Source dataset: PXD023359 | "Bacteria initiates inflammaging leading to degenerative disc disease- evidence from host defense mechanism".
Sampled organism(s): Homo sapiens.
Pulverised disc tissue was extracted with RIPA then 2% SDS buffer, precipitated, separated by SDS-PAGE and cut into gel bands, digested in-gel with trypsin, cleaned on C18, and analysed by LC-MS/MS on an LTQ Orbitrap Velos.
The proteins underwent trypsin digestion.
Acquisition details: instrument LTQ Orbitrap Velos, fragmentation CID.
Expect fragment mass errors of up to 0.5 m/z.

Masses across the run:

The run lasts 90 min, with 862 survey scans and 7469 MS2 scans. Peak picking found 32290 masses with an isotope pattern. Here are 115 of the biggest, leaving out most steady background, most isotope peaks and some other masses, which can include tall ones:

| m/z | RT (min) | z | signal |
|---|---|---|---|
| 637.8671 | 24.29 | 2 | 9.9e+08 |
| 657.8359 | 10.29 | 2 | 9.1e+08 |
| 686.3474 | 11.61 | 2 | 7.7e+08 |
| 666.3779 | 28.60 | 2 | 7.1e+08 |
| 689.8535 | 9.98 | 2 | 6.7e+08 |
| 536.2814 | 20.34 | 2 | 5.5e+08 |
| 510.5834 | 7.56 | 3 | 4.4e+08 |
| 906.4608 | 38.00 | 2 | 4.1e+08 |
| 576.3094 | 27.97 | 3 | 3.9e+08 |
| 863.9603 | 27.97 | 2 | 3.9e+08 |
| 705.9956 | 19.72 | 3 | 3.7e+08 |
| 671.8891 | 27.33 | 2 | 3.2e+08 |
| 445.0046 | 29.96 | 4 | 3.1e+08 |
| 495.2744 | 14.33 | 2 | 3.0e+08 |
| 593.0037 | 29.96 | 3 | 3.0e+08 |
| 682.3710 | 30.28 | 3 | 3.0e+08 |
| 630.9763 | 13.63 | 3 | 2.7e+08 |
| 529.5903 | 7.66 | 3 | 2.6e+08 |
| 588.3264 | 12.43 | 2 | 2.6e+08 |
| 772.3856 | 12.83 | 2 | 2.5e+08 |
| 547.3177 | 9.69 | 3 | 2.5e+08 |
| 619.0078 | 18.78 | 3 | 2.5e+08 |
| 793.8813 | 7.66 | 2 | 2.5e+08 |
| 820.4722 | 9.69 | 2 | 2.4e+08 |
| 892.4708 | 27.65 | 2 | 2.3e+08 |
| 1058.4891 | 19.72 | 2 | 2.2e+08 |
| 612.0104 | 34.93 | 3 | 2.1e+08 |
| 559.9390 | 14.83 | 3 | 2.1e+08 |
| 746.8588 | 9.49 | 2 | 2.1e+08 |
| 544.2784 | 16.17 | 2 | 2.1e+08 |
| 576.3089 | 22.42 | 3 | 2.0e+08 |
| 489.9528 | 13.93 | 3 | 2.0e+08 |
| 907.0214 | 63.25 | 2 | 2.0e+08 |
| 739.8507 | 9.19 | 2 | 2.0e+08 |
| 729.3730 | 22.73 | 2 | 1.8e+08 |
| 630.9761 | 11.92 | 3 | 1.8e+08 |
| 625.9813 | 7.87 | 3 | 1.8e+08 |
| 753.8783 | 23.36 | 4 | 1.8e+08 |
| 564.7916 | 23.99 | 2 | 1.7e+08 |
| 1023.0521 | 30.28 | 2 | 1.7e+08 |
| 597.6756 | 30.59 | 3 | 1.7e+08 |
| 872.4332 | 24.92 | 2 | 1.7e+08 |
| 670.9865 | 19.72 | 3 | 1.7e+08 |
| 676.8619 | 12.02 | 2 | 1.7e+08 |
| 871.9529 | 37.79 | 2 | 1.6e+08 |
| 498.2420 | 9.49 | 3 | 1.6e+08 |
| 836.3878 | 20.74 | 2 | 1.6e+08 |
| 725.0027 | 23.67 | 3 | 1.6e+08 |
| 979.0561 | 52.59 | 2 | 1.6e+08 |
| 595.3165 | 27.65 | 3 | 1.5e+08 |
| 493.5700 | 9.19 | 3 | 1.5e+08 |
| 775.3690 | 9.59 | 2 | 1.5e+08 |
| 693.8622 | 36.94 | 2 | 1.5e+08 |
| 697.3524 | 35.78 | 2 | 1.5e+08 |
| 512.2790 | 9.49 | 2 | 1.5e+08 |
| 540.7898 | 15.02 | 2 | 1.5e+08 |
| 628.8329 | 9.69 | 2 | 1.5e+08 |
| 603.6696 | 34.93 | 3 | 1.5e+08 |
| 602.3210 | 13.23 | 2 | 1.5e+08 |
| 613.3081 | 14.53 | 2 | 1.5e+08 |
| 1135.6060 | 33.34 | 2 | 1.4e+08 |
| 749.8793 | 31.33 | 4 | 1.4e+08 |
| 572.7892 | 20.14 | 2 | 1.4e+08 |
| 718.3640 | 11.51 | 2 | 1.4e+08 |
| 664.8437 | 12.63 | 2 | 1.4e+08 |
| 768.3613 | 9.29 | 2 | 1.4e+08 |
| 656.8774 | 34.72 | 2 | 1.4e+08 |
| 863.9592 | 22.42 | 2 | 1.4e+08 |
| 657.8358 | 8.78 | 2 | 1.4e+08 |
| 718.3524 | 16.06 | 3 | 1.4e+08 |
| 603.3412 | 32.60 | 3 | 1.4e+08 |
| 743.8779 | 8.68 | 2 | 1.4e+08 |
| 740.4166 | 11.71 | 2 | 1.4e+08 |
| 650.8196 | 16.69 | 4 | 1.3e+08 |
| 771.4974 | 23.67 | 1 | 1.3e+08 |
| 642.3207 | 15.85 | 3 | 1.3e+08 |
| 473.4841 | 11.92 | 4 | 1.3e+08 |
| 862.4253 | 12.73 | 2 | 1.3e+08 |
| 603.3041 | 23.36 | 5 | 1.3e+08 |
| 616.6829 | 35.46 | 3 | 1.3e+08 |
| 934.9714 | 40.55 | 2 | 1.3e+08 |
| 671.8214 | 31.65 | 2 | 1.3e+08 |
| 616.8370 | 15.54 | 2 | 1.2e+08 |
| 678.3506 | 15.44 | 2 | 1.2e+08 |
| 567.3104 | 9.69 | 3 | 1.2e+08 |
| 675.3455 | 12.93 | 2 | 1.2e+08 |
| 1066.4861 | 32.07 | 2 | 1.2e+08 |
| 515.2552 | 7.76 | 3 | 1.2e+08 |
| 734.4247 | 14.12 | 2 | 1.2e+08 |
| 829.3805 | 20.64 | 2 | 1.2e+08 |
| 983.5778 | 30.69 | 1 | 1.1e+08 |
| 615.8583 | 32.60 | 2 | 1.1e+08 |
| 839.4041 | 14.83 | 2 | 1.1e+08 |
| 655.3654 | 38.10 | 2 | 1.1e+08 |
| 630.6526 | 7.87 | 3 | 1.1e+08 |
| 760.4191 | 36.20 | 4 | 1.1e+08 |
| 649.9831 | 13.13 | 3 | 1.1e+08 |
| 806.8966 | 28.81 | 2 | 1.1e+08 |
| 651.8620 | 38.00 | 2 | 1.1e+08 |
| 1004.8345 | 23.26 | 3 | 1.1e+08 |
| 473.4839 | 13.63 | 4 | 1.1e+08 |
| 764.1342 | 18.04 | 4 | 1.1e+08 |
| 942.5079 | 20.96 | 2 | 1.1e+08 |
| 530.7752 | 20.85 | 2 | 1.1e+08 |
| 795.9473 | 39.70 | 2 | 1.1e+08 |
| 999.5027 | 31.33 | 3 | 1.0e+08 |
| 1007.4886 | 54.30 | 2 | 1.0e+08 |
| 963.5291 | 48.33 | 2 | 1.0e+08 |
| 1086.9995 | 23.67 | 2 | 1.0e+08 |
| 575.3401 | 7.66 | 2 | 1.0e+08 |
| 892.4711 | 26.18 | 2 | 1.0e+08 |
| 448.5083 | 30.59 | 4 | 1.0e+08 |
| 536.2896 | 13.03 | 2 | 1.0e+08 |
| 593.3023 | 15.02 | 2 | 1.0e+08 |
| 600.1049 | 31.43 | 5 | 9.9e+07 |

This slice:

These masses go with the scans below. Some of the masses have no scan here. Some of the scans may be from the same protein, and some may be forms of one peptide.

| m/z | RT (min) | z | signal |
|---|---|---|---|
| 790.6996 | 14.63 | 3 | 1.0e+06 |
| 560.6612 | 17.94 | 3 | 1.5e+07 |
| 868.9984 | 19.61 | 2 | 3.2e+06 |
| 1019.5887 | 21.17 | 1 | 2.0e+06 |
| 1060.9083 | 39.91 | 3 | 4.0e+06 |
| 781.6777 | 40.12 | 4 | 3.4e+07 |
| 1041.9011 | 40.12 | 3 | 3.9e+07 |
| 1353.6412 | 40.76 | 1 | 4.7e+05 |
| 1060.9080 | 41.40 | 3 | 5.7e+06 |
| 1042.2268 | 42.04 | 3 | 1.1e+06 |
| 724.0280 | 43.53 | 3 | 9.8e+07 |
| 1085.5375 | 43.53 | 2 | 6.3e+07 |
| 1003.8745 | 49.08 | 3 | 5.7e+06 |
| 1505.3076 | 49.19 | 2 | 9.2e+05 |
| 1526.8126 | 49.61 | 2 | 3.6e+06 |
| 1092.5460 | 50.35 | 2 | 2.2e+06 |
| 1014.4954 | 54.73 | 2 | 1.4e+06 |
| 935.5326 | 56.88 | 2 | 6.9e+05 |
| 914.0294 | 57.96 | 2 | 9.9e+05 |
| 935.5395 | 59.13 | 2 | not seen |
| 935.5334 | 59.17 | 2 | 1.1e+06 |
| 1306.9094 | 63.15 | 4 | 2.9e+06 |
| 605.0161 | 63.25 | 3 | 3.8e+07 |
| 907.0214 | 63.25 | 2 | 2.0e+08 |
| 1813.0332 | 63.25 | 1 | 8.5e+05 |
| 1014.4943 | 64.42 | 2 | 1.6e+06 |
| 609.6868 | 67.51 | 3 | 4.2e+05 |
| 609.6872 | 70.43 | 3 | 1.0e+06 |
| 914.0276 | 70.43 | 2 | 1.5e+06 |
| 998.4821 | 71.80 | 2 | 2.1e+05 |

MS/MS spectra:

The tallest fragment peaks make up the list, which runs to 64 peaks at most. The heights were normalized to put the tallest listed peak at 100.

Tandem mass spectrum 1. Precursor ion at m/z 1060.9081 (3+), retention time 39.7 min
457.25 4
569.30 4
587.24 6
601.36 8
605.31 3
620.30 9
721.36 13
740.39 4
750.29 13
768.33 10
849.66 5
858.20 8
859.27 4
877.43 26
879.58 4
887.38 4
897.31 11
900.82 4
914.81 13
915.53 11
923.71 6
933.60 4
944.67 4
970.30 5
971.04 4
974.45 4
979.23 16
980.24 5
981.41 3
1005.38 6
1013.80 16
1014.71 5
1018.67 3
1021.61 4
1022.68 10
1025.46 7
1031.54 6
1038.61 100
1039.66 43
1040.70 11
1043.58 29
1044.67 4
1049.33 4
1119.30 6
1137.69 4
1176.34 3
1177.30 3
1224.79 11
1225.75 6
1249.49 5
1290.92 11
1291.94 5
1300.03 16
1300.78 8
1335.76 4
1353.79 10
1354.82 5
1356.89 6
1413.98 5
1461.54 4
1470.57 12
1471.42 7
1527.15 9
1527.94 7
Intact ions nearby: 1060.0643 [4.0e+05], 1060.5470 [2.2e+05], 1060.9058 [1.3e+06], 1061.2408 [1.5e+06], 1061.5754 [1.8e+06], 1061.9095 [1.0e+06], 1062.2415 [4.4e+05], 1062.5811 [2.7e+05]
Match: KLNNLTFLYLDH[+57.0215]NALESVPLNLPESLR
ID confidence: likely
From: Mimecan (OGN, P20774), if the peptide is right
Ion assignments: 601.36 [y5], 1038.61 [y9], 1137.69 [y10], 1224.79 [y11], 1353.79 [y12], 1119.30 [y19++], 1249.49 [y21++], 1300.03 [y22++], 1470.57 [y25++], 1527.15 [y26++], 944.67 [b8], 858.20 [b14++], 979.23 [b16++], 1022.68 [b17++], 1021.61 [y9-NH3], 1013.80 [b17-H2O++], 914.81 [b15++ or y16-H2O++], 1290.92 [b22++ or y22-H2O++], 1039.66 [y9 isotope], 1225.75 [y11 isotope], 1354.82 [y12 isotope]

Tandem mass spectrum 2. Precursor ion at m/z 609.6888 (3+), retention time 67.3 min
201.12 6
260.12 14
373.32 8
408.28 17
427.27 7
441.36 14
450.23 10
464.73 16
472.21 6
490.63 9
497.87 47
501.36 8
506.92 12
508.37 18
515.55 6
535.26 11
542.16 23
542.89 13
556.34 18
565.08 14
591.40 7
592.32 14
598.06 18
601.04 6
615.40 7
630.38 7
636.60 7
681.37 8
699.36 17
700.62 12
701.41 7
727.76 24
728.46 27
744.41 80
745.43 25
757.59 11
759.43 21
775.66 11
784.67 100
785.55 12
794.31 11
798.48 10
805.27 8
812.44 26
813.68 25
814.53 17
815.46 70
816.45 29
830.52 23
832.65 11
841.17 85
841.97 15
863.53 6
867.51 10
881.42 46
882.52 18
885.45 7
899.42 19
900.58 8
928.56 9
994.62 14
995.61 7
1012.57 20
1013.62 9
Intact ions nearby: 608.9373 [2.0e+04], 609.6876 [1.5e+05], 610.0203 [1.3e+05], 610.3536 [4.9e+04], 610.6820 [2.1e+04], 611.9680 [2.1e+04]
Match: LSLLEE[+14.0157]LSLAENQLLK
ID confidence: likely
Runners-up: LSLLE[+14.0157]ELSLAENQLLK (unlikely)
Localization is not certain.
From: Mimecan (OGN, P20774)
Ion assignments under the best match: 260.12 [y2], 373.32 [y3], 501.36 [y4], 615.40 [y5], 744.41 [y6], 815.46 [y7], 408.28 [y7++], 928.56 [y8], 464.73 [y8++], 508.37 [y9++], 565.08 [y10++], 636.60 [y11++], 757.59 [y13++], 201.12 [b2], 427.27 [b4], 556.34 [b5], 699.36 [b6], 812.44 [b7], 899.42 [b8], 450.23 [b8++], 1012.57 [b9], 506.92 [b9++], 784.67 [b14++], 841.17 [b15++], 681.37 [b6-H2O], 441.36 [b8-H2O++], 497.87 [b9-H2O++], 745.43 [y6 isotope], 816.45 [y7 isotope], 900.58 [b8 isotope], 1013.62 [b9 isotope]

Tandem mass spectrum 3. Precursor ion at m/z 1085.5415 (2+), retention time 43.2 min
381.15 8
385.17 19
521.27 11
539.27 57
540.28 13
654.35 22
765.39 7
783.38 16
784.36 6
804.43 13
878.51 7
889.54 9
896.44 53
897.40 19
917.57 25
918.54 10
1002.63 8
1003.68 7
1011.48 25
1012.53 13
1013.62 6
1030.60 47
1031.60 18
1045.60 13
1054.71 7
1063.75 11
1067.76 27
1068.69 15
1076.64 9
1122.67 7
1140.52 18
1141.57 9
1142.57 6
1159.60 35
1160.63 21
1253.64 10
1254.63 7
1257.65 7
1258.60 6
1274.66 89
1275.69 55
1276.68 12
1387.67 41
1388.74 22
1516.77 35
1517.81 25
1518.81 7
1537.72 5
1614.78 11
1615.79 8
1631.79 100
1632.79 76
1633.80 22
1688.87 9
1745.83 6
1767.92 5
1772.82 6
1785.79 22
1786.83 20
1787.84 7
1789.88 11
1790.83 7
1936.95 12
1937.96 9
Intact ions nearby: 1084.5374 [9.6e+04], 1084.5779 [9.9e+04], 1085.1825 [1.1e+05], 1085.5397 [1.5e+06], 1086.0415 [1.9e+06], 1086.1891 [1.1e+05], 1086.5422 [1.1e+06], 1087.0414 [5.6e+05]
Match: RLDFTGNLIEDIEDGTFSK
ID confidence: confident
From: Mimecan (OGN, P20774)
Ion assignments: 381.15 [y3], 539.27 [y5], 654.35 [y6], 783.38 [y7], 896.44 [y8], 1011.48 [y9], 1140.52 [y10], 1253.64 [y11], 1537.72 [y14], 1785.79 [y16], 385.17 [b3], 804.43 [b7], 917.57 [b8], 1030.60 [b9], 1159.60 [b10], 1274.66 [b11], 1387.67 [b12], 1516.77 [b13], 1631.79 [b14], 1688.87 [b15], 1789.88 [b16], 1936.95 [b17], 521.27 [y5-H2O], 765.39 [y7-H2O], 878.51 [y8-H2O], 1122.67 [y10-H2O], 1767.92 [y16-H2O], 1257.65 [b11-NH3], 1614.78 [b14-NH3], 1772.82 [b16-NH3], 889.54 [a8], 1002.63 [a9], 1076.64 [p-H2O++], 540.28 [y5 isotope], 784.36 [y7 isotope], 897.40 [y8 isotope], 918.54 [b8 isotope], 1031.60 [b9 isotope], 1160.63 [b10 isotope], 1254.63 [y11 isotope], 1258.60 [b11-NH3 isotope], 1275.69 [b11 isotope], 1388.74 [b12 isotope], 1517.81 [b13 isotope], 1615.79 [b14-NH3 isotope], 1632.79 [b14 isotope], 1786.83 [y16 isotope], 1790.83 [b16 isotope], 1937.96 [b17 isotope]

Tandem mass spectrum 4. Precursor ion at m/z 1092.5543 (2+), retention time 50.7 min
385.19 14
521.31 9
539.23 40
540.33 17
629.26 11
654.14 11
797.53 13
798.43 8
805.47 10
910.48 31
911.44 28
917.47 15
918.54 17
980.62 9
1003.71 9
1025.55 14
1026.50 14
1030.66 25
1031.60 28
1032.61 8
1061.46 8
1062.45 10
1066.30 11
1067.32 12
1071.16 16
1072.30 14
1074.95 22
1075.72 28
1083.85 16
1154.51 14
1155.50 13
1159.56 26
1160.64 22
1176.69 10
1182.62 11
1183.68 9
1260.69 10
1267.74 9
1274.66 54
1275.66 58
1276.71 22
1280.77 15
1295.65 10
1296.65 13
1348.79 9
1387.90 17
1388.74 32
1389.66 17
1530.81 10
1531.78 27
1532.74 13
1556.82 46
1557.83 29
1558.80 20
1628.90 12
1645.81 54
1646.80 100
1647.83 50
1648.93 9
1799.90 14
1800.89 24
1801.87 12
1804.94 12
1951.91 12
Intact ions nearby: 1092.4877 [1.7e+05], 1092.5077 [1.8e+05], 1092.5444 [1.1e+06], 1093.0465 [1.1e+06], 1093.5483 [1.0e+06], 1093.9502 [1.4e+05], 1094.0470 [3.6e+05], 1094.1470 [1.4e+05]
Match: RLDFTGNLIEDIE[+14.0157]DGTFSK
ID confidence: possible
From: Mimecan (OGN, P20774), if the peptide is right
Ion assignments: 539.23 [y5], 654.14 [y6], 797.53 [y7], 910.48 [y8], 1025.55 [y9], 1154.51 [y10], 1267.74 [y11], 1799.90 [y16], 385.19 [b3], 917.47 [b8], 1030.66 [b9], 1159.56 [b10], 1274.66 [b11], 1387.90 [b12], 1530.81 [b13], 1645.81 [b14], 521.31 [y5-H2O], 1628.90 [b14-NH3], 1083.85 [p-H2O++], 540.33 [y5 isotope], 798.43 [y7 isotope], 1155.50 [y10 isotope], 1160.64 [b10 isotope]

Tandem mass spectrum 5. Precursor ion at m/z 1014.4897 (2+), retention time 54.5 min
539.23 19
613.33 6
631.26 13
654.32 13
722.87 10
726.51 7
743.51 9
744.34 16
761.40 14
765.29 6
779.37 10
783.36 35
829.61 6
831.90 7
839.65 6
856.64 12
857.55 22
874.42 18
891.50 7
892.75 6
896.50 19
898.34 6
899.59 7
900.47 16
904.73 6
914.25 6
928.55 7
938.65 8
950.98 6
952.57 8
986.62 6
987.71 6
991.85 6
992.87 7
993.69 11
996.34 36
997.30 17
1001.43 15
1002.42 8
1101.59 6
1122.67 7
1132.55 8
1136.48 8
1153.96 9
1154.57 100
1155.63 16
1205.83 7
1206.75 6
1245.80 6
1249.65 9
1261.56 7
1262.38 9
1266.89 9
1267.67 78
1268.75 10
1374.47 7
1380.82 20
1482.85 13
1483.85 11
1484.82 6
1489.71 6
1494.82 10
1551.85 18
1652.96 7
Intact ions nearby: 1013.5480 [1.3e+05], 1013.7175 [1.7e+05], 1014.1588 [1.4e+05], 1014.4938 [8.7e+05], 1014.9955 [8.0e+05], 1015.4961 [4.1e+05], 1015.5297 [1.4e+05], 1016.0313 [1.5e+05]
Relative to scan 3, this peptide measures about 142.10 Da lighter. Recurring here: that scan's y5, y6, y7 and y8. Shifted by that mass: scan 3's b11 to 1132.55 (b10 here), b12 to 1245.80 (b11 here), b14 to 1489.71 (b13 here).
Match: LDFTGNLIE[+14.0157]DIEDGTFSK
ID confidence: possible
Runners-up: LDFTGNLIED[+14.0157]IEDGTFSK (possible)
Localization is not certain.
From: Mimecan (OGN, P20774)
Ion assignments under the best match: 539.23 [y5], 654.32 [y6], 783.36 [y7], 896.50 [y8], 1154.57 [y10], 1267.67 [y11], 1380.82 [y12], 1494.82 [y13], 1551.85 [y14], 1652.96 [y15], 900.47 [y16++], 761.40 [b7], 874.42 [b8], 1132.55 [b10], 1245.80 [b11], 1489.71 [b13], 765.29 [y7-H2O], 1136.48 [y10-H2O], 1249.65 [y11-H2O], 891.50 [y16-H2O++], 631.26 [b6-NH3], 743.51 [b7-H2O], 744.34 [b7-NH3], 856.64 [b8-H2O], 857.55 [b8-NH3], 1155.63 [y10 isotope], 1268.75 [y11 isotope]

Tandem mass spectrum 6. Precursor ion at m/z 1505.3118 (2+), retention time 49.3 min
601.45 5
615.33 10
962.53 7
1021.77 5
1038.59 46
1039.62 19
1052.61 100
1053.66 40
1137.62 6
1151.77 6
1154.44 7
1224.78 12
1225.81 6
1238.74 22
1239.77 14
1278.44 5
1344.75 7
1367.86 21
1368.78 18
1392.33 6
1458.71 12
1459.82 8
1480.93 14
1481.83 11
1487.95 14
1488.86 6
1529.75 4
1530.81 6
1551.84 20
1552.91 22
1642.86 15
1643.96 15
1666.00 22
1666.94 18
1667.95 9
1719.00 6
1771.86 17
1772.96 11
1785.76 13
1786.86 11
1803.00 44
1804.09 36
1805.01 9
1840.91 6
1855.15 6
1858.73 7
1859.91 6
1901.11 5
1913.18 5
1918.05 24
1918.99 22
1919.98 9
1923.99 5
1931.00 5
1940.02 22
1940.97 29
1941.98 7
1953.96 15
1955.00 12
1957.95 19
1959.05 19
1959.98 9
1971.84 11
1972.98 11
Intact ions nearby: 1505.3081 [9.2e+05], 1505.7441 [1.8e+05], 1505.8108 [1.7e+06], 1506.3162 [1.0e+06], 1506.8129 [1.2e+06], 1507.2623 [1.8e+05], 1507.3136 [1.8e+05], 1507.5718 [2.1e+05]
Match: LNNLTFLYLDHNALESVPLNLPE[+14.0157]SLR
ID confidence: unlikely
From: Mimecan (OGN, P20774), if the peptide is right
Ion assignments: 615.33 [y5], 1052.61 [y9], 1151.77 [y10], 1238.74 [y11], 1367.86 [y12], 1480.93 [y13], 1551.84 [y14], 1666.00 [y15], 1803.00 [y16], 1918.05 [y17], 1154.44 [y20++], 1278.44 [y22++], 1344.75 [b11], 1458.71 [b12], 1529.75 [b13], 1642.86 [b14], 1771.86 [b15], 1858.73 [b16], 1957.95 [b17], 1901.11 [y17-NH3], 962.53 [b8-NH3], 1840.91 [b16-H2O], 1940.02 [b17-H2O], 1940.97 [b17-NH3], 1053.66 [y9 isotope], 1239.77 [y11 isotope], 1368.78 [y12 isotope], 1459.82 [b12 isotope], 1481.83 [y13 isotope], 1552.91 [y14 isotope], 1643.96 [b14 isotope], 1666.94 [y15 isotope], 1772.96 [b15 isotope], 1804.09 [y16 isotope], 1859.91 [b16 isotope], 1918.99 [y17 isotope], 1941.98 [b17-NH3 isotope], 1959.05 [b17 isotope]

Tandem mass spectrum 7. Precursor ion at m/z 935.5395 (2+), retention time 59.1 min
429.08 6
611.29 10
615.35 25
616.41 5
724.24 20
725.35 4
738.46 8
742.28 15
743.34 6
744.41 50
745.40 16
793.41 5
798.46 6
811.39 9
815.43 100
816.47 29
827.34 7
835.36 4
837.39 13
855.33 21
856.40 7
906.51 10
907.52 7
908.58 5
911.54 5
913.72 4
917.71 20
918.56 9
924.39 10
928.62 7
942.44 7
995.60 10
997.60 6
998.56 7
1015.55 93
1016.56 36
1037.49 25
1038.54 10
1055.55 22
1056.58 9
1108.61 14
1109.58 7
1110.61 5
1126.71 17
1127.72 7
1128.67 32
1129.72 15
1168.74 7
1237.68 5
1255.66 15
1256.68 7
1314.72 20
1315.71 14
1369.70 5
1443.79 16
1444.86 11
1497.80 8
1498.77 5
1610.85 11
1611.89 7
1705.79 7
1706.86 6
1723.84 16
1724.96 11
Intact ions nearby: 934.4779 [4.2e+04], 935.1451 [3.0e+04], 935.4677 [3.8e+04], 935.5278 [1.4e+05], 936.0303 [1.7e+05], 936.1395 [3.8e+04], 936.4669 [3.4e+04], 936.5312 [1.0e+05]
Match: LSLLEE[+57.0215]LSLAENQLLK
ID confidence: probable
From: Mimecan (OGN, P20774)
Ion assignments: 615.35 [y5], 744.41 [y6], 815.43 [y7], 928.62 [y8], 1015.55 [y9], 1128.67 [y10], 1314.72 [y11], 1443.79 [y12], 835.36 [y14++], 742.28 [b6], 855.33 [b7], 942.44 [b8], 1055.55 [b9], 1126.71 [b10], 1255.66 [b11], 1369.70 [b12], 1497.80 [b13], 1610.85 [b14], 1723.84 [b15], 798.46 [y7-NH3], 911.54 [y8-NH3], 997.60 [y9-H2O], 998.56 [y9-NH3], 724.24 [b6-H2O], 837.39 [b7-H2O], 924.39 [b8-H2O], 1037.49 [b9-H2O], 1108.61 [b10-H2O], 1237.68 [b11-H2O], 1705.79 [b15-H2O], 616.41 [y5 isotope], 743.34 [b6 isotope], 745.40 [y6 isotope], 816.47 [y7 isotope], 856.40 [b7 isotope], 1016.56 [y9 isotope], 1038.54 [b9-H2O isotope], 1056.58 [b9 isotope], 1109.58 [b10-H2O isotope], 1127.72 [b10 isotope], 1129.72 [y10 isotope], 1256.68 [b11 isotope], 1315.71 [y11 isotope], 1444.86 [y12 isotope], 1498.77 [b13 isotope], 1611.89 [b14 isotope], 1724.96 [b15 isotope]

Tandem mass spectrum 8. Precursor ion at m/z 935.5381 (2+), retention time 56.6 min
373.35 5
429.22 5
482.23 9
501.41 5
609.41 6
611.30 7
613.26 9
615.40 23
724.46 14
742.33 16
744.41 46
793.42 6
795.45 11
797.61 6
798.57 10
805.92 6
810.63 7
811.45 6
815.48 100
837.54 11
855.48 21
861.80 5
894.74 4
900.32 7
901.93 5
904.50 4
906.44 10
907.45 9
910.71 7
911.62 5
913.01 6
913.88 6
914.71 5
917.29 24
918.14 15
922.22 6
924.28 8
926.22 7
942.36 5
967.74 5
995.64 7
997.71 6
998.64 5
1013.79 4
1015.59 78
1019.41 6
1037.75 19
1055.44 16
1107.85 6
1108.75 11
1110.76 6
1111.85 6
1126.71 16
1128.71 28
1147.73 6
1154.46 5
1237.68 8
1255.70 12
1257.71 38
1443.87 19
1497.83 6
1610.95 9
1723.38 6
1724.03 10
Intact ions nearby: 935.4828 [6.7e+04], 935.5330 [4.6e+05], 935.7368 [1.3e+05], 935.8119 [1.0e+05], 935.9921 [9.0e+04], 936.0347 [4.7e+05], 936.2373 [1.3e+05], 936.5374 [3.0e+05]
Match: LSLLE[+57.0215]ELSLAENQLLK
ID confidence: unlikely
Runners-up: [+57.0215]-LSLLEELSLAENQLLK (unlikely)
Localization is not certain.
From: Mimecan (OGN, P20774), if the peptide is right
Ion assignments under the best match: 373.35 [y3], 501.41 [y4], 615.40 [y5], 744.41 [y6], 815.48 [y7], 1015.59 [y9], 1128.71 [y10], 1257.71 [y11], 1443.87 [y12], 613.26 [b5], 742.33 [b6], 855.48 [b7], 1126.71 [b10], 1255.70 [b11], 1497.83 [b13], 1610.95 [b14], 1724.03 [b15], 797.61 [y7-H2O], 997.71 [y9-H2O], 1110.76 [y10-H2O], 724.46 [b6-H2O], 837.54 [b7-H2O], 1037.75 [b9-H2O], 1108.75 [b10-H2O], 1237.68 [b11-H2O]

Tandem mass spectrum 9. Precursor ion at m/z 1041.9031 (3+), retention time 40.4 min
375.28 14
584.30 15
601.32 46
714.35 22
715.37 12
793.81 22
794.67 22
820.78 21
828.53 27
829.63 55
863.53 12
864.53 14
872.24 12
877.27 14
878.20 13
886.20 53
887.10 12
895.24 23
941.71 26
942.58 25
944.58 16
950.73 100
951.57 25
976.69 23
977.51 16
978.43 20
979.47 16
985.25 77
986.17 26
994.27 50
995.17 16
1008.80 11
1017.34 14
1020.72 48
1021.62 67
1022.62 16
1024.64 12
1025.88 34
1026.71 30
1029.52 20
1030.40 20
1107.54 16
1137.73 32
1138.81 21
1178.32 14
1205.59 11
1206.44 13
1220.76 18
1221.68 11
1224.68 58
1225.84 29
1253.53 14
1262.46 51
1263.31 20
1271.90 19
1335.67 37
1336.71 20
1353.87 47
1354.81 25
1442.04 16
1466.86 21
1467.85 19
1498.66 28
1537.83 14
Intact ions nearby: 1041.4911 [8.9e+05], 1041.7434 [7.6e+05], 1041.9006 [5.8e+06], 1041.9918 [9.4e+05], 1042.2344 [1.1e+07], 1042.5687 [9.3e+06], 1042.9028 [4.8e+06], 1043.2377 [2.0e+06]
Match: KLNNLTFLYLDHNALESVPLNLPESLR
ID confidence: confident
From: Mimecan (OGN, P20774)
Ion assignments: 375.28 [y3], 601.32 [y5], 714.35 [y6], 828.53 [y7], 1137.73 [y10], 1224.68 [y11], 1353.87 [y12], 1466.86 [y13], 1537.83 [y14], 895.24 [y16++], 1442.04 [y25++], 1498.66 [y26++], 944.58 [b8], 1107.54 [b9], 1335.67 [b11], 829.63 [b14++], 886.20 [b15++], 950.73 [b16++], 994.27 [b17++], 1205.59 [b21++], 1262.46 [b22++], 584.30 [y5-NH3], 1021.62 [y9-NH3], 877.27 [b15-H2O++], 985.25 [b17-H2O++], 941.71 [y8 or b16-H2O++], 1220.76 [b10 or y21++], 715.37 [y6 isotope], 1022.62 [y9-NH3 isotope], 1138.81 [y10 isotope], 1225.84 [y11 isotope], 1336.71 [b11 isotope], 1354.81 [y12 isotope], 1467.85 [y13 isotope]

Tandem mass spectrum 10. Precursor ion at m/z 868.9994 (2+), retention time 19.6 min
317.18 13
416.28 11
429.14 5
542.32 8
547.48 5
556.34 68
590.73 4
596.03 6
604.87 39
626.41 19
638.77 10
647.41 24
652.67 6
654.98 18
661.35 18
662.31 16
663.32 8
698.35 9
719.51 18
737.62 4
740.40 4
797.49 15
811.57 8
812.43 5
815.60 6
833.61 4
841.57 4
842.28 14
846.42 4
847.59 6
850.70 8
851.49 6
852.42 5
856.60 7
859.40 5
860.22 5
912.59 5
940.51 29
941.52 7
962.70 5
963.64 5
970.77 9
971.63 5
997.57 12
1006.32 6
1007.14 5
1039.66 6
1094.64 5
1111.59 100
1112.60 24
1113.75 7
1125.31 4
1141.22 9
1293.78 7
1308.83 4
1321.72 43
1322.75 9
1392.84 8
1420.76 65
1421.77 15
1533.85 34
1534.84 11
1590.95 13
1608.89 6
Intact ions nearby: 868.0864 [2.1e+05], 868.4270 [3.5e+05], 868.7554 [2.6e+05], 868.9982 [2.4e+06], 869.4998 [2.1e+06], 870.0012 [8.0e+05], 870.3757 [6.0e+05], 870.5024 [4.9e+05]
Match: [+57.0215]-IEEIRLEGNPIVLGK
ID confidence: possible
Runners-up: IE[+57.0215]EIRLEGNPIVLGK (unlikely)
Localization is not certain.
From: Mimecan (OGN, P20774), if the peptide is right
Ion assignments under the best match: 317.18 [y3], 416.28 [y4], 626.41 [y6], 740.40 [y7], 797.49 [y8], 1039.66 [y10], 1308.83 [y12], 654.98 [y12++], 719.51 [y13++], 429.14 [b3], 542.32 [b4], 698.35 [b5], 811.57 [b6], 940.51 [b7], 997.57 [b8], 1111.59 [b9], 556.34 [b9++], 604.87 [b10++], 1321.72 [b11], 661.35 [b11++], 1420.76 [b12], 1533.85 [b13], 1590.95 [b14], 1094.64 [b9-NH3], 912.59 [a7], 1293.78 [a11], 860.22 [p-H2O++], 812.43 [b6 isotope], 941.52 [b7 isotope], 1112.60 [b9 isotope], 1322.75 [b11 isotope], 1421.77 [b12 isotope], 1534.84 [b13 isotope]

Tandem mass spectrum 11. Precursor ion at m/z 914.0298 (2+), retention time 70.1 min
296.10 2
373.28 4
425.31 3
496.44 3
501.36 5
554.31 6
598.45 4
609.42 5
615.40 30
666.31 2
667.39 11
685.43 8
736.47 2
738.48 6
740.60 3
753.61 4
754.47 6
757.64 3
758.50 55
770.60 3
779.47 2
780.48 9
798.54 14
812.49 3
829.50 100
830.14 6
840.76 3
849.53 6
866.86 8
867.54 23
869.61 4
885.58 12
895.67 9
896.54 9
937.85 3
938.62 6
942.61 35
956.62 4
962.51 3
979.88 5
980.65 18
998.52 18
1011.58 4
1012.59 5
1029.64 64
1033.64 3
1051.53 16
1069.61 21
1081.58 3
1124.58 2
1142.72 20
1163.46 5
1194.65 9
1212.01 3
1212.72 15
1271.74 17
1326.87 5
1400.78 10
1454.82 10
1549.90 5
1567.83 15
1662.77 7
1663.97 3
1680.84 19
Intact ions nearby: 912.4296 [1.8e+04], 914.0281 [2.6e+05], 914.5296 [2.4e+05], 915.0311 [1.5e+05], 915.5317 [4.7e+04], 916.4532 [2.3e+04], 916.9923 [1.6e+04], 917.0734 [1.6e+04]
Against scan 7, the neutral mass is about 43.02 Da lighter. Recurring here: scan 7's y5. Shifted by that mass: scan 7's b11 to 1212.72, b12 to 1326.87, b13 to 1454.82, b14 to 1567.83, b15 to 1680.84.
Match: LSLLEELSLAE[+14.0157]NQLLK
ID confidence: probable
From: Mimecan (OGN, P20774)
Ion assignments: 373.28 [y3], 501.36 [y4], 615.40 [y5], 758.50 [y6], 829.50 [y7], 942.61 [y8], 1029.64 [y9], 1142.72 [y10], 1271.74 [y11], 1400.78 [y12], 757.64 [y13++], 685.43 [b6], 798.54 [b7], 885.58 [b8], 998.52 [b9], 1069.61 [b10], 1212.72 [b11], 1326.87 [b12], 1454.82 [b13], 1567.83 [b14], 1680.84 [b15], 598.45 [y5-NH3], 740.60 [y6-H2O], 812.49 [y7-NH3], 1011.58 [y9-H2O], 1012.59 [y9-NH3], 296.10 [b3-H2O], 667.39 [b6-H2O], 780.48 [b7-H2O], 867.54 [b8-H2O], 980.65 [b9-H2O], 1051.53 [b10-H2O], 1194.65 [b11-H2O], 1549.90 [b14-H2O], 770.60 [a7]

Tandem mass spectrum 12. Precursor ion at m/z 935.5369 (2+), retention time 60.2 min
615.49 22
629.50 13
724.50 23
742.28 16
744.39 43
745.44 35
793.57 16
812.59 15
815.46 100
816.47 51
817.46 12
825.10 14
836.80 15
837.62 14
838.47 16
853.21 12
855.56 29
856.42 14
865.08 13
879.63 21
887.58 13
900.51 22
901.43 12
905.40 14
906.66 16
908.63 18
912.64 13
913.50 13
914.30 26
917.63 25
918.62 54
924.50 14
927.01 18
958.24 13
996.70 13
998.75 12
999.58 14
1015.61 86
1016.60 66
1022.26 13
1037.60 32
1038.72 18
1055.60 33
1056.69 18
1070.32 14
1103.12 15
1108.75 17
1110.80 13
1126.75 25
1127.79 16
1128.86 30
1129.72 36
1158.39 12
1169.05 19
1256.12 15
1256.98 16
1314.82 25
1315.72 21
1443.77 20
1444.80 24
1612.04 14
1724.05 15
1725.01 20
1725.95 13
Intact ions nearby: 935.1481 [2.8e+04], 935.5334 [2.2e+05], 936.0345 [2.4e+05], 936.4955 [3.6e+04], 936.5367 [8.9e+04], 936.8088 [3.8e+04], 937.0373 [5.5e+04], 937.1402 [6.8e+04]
The same precursor as scan 7. Recurring here: scan 7's b15, y5, y6, y7, y9, y10, y11 and y12.
Match: LSLLEE[+57.0215]LSLAENQLLK
ID confidence: likely
Runners-up: LSLLE[+57.0215]ELSLAENQLLK (unlikely)
Localization is not certain.
From: Mimecan (OGN, P20774), if the peptide is right
Ion assignments under the best match: 615.49 [y5], 744.39 [y6], 815.46 [y7], 1015.61 [y9], 1128.86 [y10], 1314.82 [y11], 1443.77 [y12], 855.56 [b7], 1055.60 [b9], 1126.75 [b10], 1724.05 [b15], 724.50 [b6-H2O], 924.50 [b8-H2O], 1037.60 [b9-H2O], 1108.75 [b10-H2O], 816.47 [y7 isotope], 856.42 [b7 isotope], 1016.60 [y9 isotope], 1038.72 [b9-H2O isotope], 1056.69 [b9 isotope], 1127.79 [b10 isotope], 1315.72 [y11 isotope], 1725.01 [b15 isotope]

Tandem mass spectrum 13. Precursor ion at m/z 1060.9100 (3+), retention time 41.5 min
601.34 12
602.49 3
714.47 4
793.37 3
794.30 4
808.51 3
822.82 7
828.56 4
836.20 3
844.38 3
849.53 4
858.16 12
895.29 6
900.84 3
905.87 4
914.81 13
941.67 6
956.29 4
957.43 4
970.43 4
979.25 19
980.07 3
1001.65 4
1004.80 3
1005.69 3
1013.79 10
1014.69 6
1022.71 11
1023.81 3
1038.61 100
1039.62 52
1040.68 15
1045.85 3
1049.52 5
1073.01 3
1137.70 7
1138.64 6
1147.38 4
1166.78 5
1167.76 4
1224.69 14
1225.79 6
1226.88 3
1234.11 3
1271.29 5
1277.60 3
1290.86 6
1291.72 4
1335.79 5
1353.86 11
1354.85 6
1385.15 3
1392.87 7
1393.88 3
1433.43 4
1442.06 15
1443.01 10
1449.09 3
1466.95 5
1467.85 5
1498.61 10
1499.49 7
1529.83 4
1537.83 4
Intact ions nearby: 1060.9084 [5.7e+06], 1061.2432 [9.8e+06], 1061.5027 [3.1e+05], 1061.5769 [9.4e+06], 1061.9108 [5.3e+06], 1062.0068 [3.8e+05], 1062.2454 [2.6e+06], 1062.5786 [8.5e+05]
Compared with scan 9, the neutral mass is about 57.02 Da heavier. Shared peaks include that scan's y7, y10, y11, y12, y13, y14, y25++ and y26++. Shifted by that mass, divided by the ion's charge: scan 9's b8 to 1001.65, b11 to 1392.87, b14++ to 858.16, b15++ to 914.81, b16++ to 979.25.
Match: [+57.0215]-KLNNLTFLYLDHNALESVPLNLPESLR
ID confidence: probable
From: Mimecan (OGN, P20774)
Ion assignments: 601.34 [y5], 714.47 [y6], 828.56 [y7], 941.67 [y8], 1038.61 [y9], 1137.70 [y10], 1224.69 [y11], 1353.86 [y12], 1466.95 [y13], 1537.83 [y14], 1271.29 [y22++], 1442.06 [y25++], 1498.61 [y26++], 1001.65 [b8], 1392.87 [b11], 1529.83 [b12], 858.16 [b14++], 914.81 [b15++], 979.25 [b16++], 1022.71 [b17++], 1290.86 [b22++], 1335.79 [y12-H2O], 1013.79 [b17-H2O++], 602.49 [y5 isotope], 1039.62 [y9 isotope], 1138.64 [y10 isotope], 1225.79 [y11 isotope], 1354.85 [y12 isotope], 1393.88 [b11 isotope], 1467.85 [y13 isotope]

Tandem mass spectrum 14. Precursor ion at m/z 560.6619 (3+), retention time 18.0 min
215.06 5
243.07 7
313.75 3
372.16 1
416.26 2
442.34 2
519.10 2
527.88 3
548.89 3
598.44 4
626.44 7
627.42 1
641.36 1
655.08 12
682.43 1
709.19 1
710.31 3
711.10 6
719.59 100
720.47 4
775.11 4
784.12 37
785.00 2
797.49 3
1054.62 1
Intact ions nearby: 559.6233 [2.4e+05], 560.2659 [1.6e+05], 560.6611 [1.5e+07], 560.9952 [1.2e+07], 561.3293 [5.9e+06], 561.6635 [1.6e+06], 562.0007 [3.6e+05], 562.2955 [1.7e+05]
Match: IEEIRLEGNPIVLGK
ID confidence: confident
From: Mimecan (OGN, P20774)
Ion assignments: 416.26 [y4], 626.44 [y6], 313.75 [y6++], 797.49 [y8], 598.44 [y11++], 655.08 [y12++], 719.59 [y13++], 784.12 [y14++], 243.07 [b2], 372.16 [b3], 641.36 [b5], 1054.62 [b9], 527.88 [b9++], 775.11 [y14-H2O++], 215.06 [a2], 627.42 [y6 isotope]

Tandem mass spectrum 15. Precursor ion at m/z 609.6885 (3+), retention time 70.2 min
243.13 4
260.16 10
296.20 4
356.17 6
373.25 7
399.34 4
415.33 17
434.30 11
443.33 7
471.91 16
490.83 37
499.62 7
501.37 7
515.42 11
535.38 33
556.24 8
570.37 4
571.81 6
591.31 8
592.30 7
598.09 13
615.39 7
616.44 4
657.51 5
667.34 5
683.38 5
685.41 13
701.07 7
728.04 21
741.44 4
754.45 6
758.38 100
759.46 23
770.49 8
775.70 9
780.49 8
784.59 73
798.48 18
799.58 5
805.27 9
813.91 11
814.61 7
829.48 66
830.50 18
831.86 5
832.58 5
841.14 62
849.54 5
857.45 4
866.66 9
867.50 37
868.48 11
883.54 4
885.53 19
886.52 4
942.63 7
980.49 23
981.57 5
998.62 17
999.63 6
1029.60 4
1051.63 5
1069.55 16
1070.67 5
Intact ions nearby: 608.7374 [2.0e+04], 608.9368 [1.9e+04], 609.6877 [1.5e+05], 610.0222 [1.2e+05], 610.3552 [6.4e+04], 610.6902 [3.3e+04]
The same neutral mass as scan 11, at another charge and at about the same time. Recurring here: scan 11's b10, y3, y4, y5, y6, y7, y8 and y9.
Match: LSLLEELSLAE[+14.0157]NQLLK
ID confidence: probable
From: Mimecan (OGN, P20774)
Ion assignments: 260.16 [y2], 373.25 [y3], 501.37 [y4], 615.39 [y5], 758.38 [y6], 829.48 [y7], 415.33 [y7++], 942.63 [y8], 471.91 [y8++], 1029.60 [y9], 515.42 [y9++], 571.81 [y10++], 701.07 [y12++], 813.91 [y14++], 857.45 [y15++], 556.24 [b5], 685.41 [b6], 798.48 [b7], 885.53 [b8], 443.33 [b8++], 998.62 [b9], 1069.55 [b10], 535.38 [b10++], 728.04 [b13++], 784.59 [b14++], 841.14 [b15++], 243.13 [y2-NH3], 741.44 [y6-NH3], 296.20 [b3-H2O], 667.34 [b6-H2O], 780.49 [b7-H2O], 867.50 [b8-H2O], 434.30 [b8-H2O++], 490.83 [b9-H2O++], 1051.63 [b10-H2O], 598.09 [b11-H2O++], 775.70 [b14-H2O++], 399.34 [a4], 770.49 [a7], 616.44 [y5 isotope], 759.46 [y6 isotope], 799.58 [b7 isotope], 830.50 [y7 isotope], 868.48 [b8-H2O isotope], 886.52 [b8 isotope], 999.63 [b9 isotope], 1070.67 [b10 isotope]

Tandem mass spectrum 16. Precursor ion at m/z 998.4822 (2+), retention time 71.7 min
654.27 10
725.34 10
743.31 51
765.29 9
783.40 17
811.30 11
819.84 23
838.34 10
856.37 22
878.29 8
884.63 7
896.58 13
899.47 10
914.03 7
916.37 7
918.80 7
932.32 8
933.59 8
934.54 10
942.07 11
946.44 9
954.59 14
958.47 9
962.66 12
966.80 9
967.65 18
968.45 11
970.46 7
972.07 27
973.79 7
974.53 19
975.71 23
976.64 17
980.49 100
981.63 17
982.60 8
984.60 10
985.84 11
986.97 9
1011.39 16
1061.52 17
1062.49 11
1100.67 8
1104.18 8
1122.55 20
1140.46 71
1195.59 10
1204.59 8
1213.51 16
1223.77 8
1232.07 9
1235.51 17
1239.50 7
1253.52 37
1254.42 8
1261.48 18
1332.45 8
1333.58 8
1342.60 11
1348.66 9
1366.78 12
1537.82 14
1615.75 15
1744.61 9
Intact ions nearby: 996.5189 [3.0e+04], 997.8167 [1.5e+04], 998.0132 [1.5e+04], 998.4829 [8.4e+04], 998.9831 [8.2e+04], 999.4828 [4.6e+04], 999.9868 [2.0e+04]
Against scan 3, this peptide measures about 174.12 Da lighter. The peaks in common include scan 3's y6, y7, y8, y9, y10, y11 and y14. Moved by the same mass: scan 3's b8 to 743.31 (b7 here), b9 to 856.37 (b8 here), b11 to 1100.67 (b10 here), b12 to 1213.51 (b11 here), b13 to 1342.60 (b12 here).
Match: LD[-18.0106]FTGNLIEDIEDGTFSK
ID confidence: possible
Runners-up: LDFT[-18.0106]GNLIEDIEDGTFSK (unlikely)
Localization is not certain.
From: Mimecan (OGN, P20774)
Ion assignments under the best match: 654.27 [y6], 783.40 [y7], 896.58 [y8], 1011.39 [y9], 1140.46 [y10], 1253.52 [y11], 1366.78 [y12], 1537.82 [y14], 819.84 [y15++], 942.07 [y17++], 743.31 [b7], 856.37 [b8], 1100.67 [b10], 1213.51 [b11], 1342.60 [b12], 1615.75 [b15], 765.29 [y7-H2O], 878.29 [y8-H2O], 1235.51 [y11-H2O], 1348.66 [y12-H2O], 884.63 [y16-H2O++], 725.34 [b7-H2O], 838.34 [b8-H2O], 1195.59 [b11-H2O], 1254.42 [y11 isotope]

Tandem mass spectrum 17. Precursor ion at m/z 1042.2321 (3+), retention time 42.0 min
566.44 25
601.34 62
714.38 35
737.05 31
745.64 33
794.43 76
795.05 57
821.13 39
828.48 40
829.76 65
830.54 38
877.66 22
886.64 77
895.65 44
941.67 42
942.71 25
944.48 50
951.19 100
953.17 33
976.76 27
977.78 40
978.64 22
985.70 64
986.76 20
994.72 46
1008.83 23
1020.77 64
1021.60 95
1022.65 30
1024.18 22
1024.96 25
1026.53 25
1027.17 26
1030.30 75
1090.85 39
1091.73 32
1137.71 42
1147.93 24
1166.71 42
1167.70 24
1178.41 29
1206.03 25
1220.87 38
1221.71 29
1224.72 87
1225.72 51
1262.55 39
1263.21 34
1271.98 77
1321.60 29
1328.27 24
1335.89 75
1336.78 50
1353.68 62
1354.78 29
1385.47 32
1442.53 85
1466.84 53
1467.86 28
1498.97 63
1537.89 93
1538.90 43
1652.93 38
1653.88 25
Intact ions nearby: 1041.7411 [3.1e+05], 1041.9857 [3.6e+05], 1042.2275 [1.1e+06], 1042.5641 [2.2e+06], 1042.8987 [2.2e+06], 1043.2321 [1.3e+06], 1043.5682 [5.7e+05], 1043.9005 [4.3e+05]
Compared with scan 9, the neutral mass is about 0.99 Da heavier. The peaks in common include scan 9's y10, y11, y12, y13, y14, y16++, y25++ and y26++.
Match: KLNNLTFLYLDHN[+0.9840]ALESVPLNLPESLR
ID confidence: probable
From: Mimecan (OGN, P20774)
Ion assignments: 601.34 [y5], 714.38 [y6], 828.48 [y7], 941.67 [y8], 1137.71 [y10], 1224.72 [y11], 1353.68 [y12], 1466.84 [y13], 1537.89 [y14], 1652.93 [y15], 895.65 [y16++], 953.17 [y17++], 1147.93 [y20++], 1271.98 [y22++], 1328.27 [y23++], 1385.47 [y24++], 1442.53 [y25++], 1498.97 [y26++], 944.48 [b8], 1335.89 [b11], 737.05 [b12++], 794.43 [b13++], 886.64 [b15++], 951.19 [b16++], 994.72 [b17++], 1206.03 [b21++], 1262.55 [b22++], 566.44 [b5-NH3], 877.66 [b15-H2O++], 1220.87 [b10 or y21++], 942.71 [y8 isotope], 1225.72 [y11 isotope], 1336.78 [b11 isotope], 1354.78 [y12 isotope], 1467.86 [y13 isotope], 1538.90 [y14 isotope], 1653.88 [y15 isotope]

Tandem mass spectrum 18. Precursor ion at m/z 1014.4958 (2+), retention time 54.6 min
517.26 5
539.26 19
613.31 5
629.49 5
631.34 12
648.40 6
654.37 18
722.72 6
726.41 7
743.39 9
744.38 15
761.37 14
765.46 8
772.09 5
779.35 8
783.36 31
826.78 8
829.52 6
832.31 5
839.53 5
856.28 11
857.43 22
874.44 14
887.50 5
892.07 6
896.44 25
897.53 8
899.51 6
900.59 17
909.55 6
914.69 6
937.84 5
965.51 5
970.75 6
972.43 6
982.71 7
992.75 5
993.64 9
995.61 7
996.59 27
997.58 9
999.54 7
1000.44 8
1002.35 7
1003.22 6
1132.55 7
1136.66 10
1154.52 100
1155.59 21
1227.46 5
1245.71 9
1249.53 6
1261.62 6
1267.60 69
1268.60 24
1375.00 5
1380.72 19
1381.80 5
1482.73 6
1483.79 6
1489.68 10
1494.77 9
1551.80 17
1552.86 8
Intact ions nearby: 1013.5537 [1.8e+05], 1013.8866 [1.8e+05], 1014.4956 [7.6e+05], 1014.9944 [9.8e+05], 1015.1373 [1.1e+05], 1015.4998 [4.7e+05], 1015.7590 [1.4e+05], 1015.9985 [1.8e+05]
Match: unassigned

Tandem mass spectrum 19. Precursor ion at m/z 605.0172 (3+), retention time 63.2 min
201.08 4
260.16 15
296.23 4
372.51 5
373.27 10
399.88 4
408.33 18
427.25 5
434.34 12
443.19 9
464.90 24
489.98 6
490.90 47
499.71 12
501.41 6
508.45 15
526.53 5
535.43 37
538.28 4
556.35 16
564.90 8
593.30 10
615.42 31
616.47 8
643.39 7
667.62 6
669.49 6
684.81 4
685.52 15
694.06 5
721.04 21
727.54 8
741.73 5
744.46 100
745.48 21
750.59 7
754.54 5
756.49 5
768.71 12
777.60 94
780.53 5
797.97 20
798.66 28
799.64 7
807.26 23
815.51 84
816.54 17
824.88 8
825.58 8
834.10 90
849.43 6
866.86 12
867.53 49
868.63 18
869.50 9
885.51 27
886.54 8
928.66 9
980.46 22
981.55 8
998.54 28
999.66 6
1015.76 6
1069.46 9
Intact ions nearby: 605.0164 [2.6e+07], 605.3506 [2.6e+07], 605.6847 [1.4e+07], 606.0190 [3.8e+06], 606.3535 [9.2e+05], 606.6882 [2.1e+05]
Compared with scan 7, the neutral mass is about 57.03 Da lighter. Recurring here: scan 7's y5, y6, y7 and y8. Moved by the same mass, divided by the ion's charge: that scan's b8 to 885.51, y14++ to 807.26.
Match: LSLLEELSLAENQLLK
ID confidence: confident
From: Mimecan (OGN, P20774)
Ion assignments: 260.16 [y2], 373.27 [y3], 501.41 [y4], 615.42 [y5], 744.46 [y6], 815.51 [y7], 408.33 [y7++], 928.66 [y8], 464.90 [y8++], 508.45 [y9++], 564.90 [y10++], 694.06 [y12++], 750.59 [y13++], 807.26 [y14++], 201.08 [b2], 427.25 [b4], 556.35 [b5], 885.51 [b8], 443.19 [b8++], 535.43 [b10++], 721.04 [b13++], 777.60 [b14++], 834.10 [b15++], 797.97 [y14-H2O++], 296.23 [b3-H2O], 538.28 [b5-H2O], 780.53 [b7-H2O], 867.53 [b8-H2O], 434.34 [b8-H2O++], 490.90 [b9-H2O++], 526.53 [b10-H2O++], 998.54 [b9 or y9-NH3], 616.47 [y5 isotope], 745.48 [y6 isotope], 816.54 [y7 isotope], 868.63 [b8-H2O isotope], 886.54 [b8 isotope]

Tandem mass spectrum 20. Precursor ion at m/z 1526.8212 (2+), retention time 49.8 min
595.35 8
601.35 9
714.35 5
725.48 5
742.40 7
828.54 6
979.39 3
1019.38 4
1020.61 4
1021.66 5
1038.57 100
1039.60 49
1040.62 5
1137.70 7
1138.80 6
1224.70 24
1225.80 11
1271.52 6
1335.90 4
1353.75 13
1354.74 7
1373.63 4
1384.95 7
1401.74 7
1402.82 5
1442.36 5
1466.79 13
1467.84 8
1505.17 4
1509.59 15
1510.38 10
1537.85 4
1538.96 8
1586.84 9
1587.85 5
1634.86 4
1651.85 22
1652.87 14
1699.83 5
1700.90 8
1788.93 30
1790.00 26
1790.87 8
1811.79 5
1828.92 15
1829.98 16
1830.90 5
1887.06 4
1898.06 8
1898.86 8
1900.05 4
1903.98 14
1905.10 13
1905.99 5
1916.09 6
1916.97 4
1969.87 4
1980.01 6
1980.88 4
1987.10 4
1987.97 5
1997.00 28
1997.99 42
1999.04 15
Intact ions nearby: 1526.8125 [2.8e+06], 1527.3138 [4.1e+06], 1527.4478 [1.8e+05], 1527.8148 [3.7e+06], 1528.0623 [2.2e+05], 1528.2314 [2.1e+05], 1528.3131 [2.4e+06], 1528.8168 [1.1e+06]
Compared with scan 9, this peptide measures about 71.06 Da lighter. Shared peaks include scan 9's y5, y6, y7, y10, y11, y12, y13 and y14.
Match: [+57.0215]-LNNLTFLYLDHNALESVPLNLPESLR
ID confidence: likely
From: Mimecan (OGN, P20774), if the peptide is right
Ion assignments: 601.35 [y5], 714.35 [y6], 828.54 [y7], 1038.57 [y9], 1137.70 [y10], 1224.70 [y11], 1353.75 [y12], 1466.79 [y13], 1537.85 [y14], 1651.85 [y15], 1788.93 [y16], 1903.98 [y17], 1384.95 [y24++], 1401.74 [b11], 1586.84 [b13], 1699.83 [b14], 1828.92 [b15], 1916.09 [b16], 1634.86 [y15-NH3], 595.35 [b5-H2O], 742.40 [b6-H2O], 1019.38 [b8-NH3], 1898.06 [b16-H2O], 1997.00 [b17-H2O], 1997.99 [b17-NH3], 1373.63 [a11], 1987.10 [a17], 1039.60 [y9 isotope], 1138.80 [y10 isotope], 1225.80 [y11 isotope], 1354.74 [y12 isotope], 1402.82 [b11 isotope], 1467.84 [y13 isotope], 1587.85 [b13 isotope], 1652.87 [y15 isotope], 1790.00 [y16 isotope], 1829.98 [b15 isotope], 1905.10 [y17 isotope], 1916.97 [b16 isotope]

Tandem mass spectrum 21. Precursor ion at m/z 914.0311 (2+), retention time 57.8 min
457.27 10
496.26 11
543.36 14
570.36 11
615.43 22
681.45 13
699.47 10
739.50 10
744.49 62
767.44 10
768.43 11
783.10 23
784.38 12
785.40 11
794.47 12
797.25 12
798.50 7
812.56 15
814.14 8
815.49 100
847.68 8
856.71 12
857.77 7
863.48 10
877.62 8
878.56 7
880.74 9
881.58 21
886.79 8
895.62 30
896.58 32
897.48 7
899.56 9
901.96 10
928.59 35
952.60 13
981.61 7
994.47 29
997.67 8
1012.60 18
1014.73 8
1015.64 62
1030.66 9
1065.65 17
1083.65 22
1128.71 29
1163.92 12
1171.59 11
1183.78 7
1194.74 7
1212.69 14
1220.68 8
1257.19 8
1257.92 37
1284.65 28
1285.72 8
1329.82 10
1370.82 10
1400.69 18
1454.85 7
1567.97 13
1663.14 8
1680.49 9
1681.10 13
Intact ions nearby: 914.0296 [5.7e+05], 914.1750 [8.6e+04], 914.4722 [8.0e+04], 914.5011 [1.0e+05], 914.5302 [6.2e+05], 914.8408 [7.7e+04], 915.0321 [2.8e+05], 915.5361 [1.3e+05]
The same precursor as scan 11, but 12 min earlier. A modification may sit on another residue here, which would move the fragments between the two sites. Shared peaks include scan 11's b11, b13, b14, b15, y5 and y12.
Match: LSLLE[+14.0157]ELSLAENQLLK
ID confidence: probable
From: Mimecan (OGN, P20774)
Ion assignments: 615.43 [y5], 744.49 [y6], 815.49 [y7], 928.59 [y8], 1015.64 [y9], 1128.71 [y10], 1257.92 [y11], 1400.69 [y12], 814.14 [y14++], 570.36 [b5], 699.47 [b6], 812.56 [b7], 899.56 [b8], 1012.60 [b9], 1083.65 [b10], 1212.69 [b11], 1454.85 [b13], 1567.97 [b14], 1681.10 [b15], 997.67 [y9-H2O], 681.45 [b6-H2O], 794.47 [b7-H2O], 881.58 [b8-H2O], 1065.65 [b10-H2O], 1194.74 [b11-H2O]

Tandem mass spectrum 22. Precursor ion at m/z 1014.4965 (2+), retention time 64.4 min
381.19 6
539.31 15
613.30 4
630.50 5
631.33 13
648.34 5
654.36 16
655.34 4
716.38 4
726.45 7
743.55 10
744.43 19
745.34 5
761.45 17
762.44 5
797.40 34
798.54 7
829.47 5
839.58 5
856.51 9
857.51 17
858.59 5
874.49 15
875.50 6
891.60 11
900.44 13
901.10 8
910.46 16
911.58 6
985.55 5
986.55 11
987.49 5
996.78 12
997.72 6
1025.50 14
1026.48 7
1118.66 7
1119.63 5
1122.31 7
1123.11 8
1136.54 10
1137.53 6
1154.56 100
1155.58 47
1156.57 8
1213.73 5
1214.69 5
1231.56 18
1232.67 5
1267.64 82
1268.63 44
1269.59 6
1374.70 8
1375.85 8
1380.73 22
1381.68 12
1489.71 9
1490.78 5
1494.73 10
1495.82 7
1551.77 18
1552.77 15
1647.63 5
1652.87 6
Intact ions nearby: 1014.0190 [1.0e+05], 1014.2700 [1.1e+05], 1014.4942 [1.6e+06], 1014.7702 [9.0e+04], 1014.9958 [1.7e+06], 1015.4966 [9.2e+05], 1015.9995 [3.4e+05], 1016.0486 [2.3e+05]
Relative to scan 3, the neutral mass is about 142.09 Da lighter. Recurring here: that scan's y3, y5 and y6. Moved by the same mass: scan 3's b13 to 1374.70 (b12 here), b14 to 1489.71 (b13 here).
Match: LDFTGNLIEDIE[+14.0157]DGTFSK
ID confidence: probable
From: Mimecan (OGN, P20774)
Ion assignments: 381.19 [y3], 539.31 [y5], 654.36 [y6], 797.40 [y7], 910.46 [y8], 1025.50 [y9], 1154.56 [y10], 1267.64 [y11], 1380.73 [y12], 1494.73 [y13], 1551.77 [y14], 1652.87 [y15], 900.44 [y16++], 648.34 [b6], 761.45 [b7], 874.49 [b8], 1118.66 [b10], 1231.56 [b11], 1374.70 [b12], 1489.71 [b13], 1136.54 [y10-H2O], 891.60 [y16-H2O++], 631.33 [b6-NH3], 744.43 [b7-NH3], 856.51 [b8-H2O], 857.51 [b8-NH3], 985.55 [b9-H2O], 986.55 [b9-NH3], 1213.73 [b11-H2O], 655.34 [y6 isotope], 745.34 [b7-NH3 isotope], 762.44 [b7 isotope], 798.54 [y7 isotope], 858.59 [b8-NH3 isotope], 875.50 [b8 isotope], 911.58 [y8 isotope], 987.49 [b9-NH3 isotope], 1026.48 [y9 isotope], 1119.63 [b10 isotope], 1155.58 [y10 isotope], 1232.67 [b11 isotope], 1268.63 [y11 isotope], 1375.85 [b12 isotope], 1381.68 [y12 isotope], 1490.78 [b13 isotope], 1495.82 [y13 isotope], 1552.77 [y14 isotope]

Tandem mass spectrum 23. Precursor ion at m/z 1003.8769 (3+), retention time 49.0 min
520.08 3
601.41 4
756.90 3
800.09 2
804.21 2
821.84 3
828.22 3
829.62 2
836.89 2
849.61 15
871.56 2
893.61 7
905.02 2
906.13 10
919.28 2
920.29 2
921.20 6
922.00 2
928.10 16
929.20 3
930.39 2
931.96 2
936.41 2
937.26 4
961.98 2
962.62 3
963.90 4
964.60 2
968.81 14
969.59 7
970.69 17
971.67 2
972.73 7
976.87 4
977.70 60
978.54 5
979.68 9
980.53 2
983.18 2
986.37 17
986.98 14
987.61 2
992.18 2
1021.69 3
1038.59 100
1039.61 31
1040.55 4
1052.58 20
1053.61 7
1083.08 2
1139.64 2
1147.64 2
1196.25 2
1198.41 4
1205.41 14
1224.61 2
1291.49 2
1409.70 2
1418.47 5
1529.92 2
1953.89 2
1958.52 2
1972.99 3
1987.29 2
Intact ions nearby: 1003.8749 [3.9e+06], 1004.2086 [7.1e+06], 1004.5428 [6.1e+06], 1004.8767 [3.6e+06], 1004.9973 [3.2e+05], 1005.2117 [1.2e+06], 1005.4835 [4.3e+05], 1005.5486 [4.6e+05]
Match: LNNLTFLYLDHNALE[+14.0157]SVPLNLPESLR
ID confidence: unlikely
From: Mimecan (OGN, P20774), if the peptide is right
Ion assignments: 601.41 [y5], 1038.59 [y9], 520.08 [y9++], 1224.61 [y11], 979.68 [b8], 1529.92 [b13], 937.26 [b16++], 986.37 [b17++], 1205.41 [b21++], 1418.47 [b25++], 1021.69 [y9-NH3], 962.62 [b8-NH3], 928.10 [b16-H2O++], 977.70 [b17-H2O++], 1196.25 [b21-H2O++], 980.53 [b8 isotope], 1039.61 [y9 isotope]

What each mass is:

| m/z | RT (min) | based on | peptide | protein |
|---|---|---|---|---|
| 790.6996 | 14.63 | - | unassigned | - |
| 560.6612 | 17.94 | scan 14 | IEEIRLEGNPIVLGK | OGN |
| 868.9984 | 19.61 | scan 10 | [+57.0215]-IEEIRLEGNPIVLGK (uncertain) | OGN, if the peptide is right |
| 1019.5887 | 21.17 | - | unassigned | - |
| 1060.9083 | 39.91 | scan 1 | KLNNLTFLYLDH[+57.0215]NALESVPLNLPESLR (uncertain) | OGN, if the peptide is right |
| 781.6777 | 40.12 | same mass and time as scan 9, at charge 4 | KLNNLTFLYLDHNALESVPLNLPESLR | OGN |
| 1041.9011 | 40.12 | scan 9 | KLNNLTFLYLDHNALESVPLNLPESLR | OGN |
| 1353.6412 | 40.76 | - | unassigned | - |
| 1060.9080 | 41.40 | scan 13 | [+57.0215]-KLNNLTFLYLDHNALESVPLNLPESLR | OGN |
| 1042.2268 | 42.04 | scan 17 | KLNNLTFLYLDHN[+0.9840]ALESVPLNLPESLR | OGN |
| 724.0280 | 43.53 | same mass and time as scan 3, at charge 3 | RLDFTGNLIEDIEDGTFSK | OGN |
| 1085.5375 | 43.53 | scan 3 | RLDFTGNLIEDIEDGTFSK | OGN |
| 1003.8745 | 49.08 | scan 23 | LNNLTFLYLDHNALE[+14.0157]SVPLNLPESLR (only a guess) | OGN, if the peptide is right |
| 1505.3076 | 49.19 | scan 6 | LNNLTFLYLDHNALESVPLNLPE[+14.0157]SLR (only a guess) | OGN, if the peptide is right |
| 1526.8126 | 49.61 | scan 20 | [+57.0215]-LNNLTFLYLDHNALESVPLNLPESLR (uncertain) | OGN, if the peptide is right |
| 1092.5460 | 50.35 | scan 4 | RLDFTGNLIEDIE[+14.0157]DGTFSK (only a guess) | OGN, if the peptide is right |
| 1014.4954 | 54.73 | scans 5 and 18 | LDFTGNLIE[+14.0157]DIEDGTFSK (site uncertain) | OGN |
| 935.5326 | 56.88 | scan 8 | LSLLE[+57.0215]ELSLAENQLLK (only a guess) | OGN, if the peptide is right |
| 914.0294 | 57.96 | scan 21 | LSLLE[+14.0157]ELSLAENQLLK | OGN |
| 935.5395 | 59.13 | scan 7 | LSLLEE[+57.0215]LSLAENQLLK | OGN |
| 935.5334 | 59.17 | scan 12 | LSLLEE[+57.0215]LSLAENQLLK (uncertain) | OGN, if the peptide is right |
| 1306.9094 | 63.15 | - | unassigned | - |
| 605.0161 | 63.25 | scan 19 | LSLLEELSLAENQLLK | OGN |
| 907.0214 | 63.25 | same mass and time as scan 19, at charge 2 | LSLLEELSLAENQLLK | OGN |
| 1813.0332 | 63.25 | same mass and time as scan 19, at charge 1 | LSLLEELSLAENQLLK | OGN |
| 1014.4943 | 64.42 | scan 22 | LDFTGNLIEDIE[+14.0157]DGTFSK | OGN |
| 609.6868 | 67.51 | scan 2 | LSLLEE[+14.0157]LSLAENQLLK (site uncertain) | OGN |
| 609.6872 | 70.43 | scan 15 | LSLLEELSLAE[+14.0157]NQLLK | OGN |
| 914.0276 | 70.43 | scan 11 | LSLLEELSLAE[+14.0157]NQLLK | OGN |
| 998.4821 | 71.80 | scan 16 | LD[-18.0106]FTGNLIEDIEDGTFSK (site uncertain) | OGN |

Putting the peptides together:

- Scans 2, 3, 5, 7, 9, 11, 13, 14, 15, 16, 17, 19, 21 and 22: 5 peptides of Mimecan (OGN, P20774). These scans cover residues 147-181, 211-237 and 267-281 of its 298 residues. Scans 1, 4, 6, 8, 10, 12, 20 and 23 may belong here too.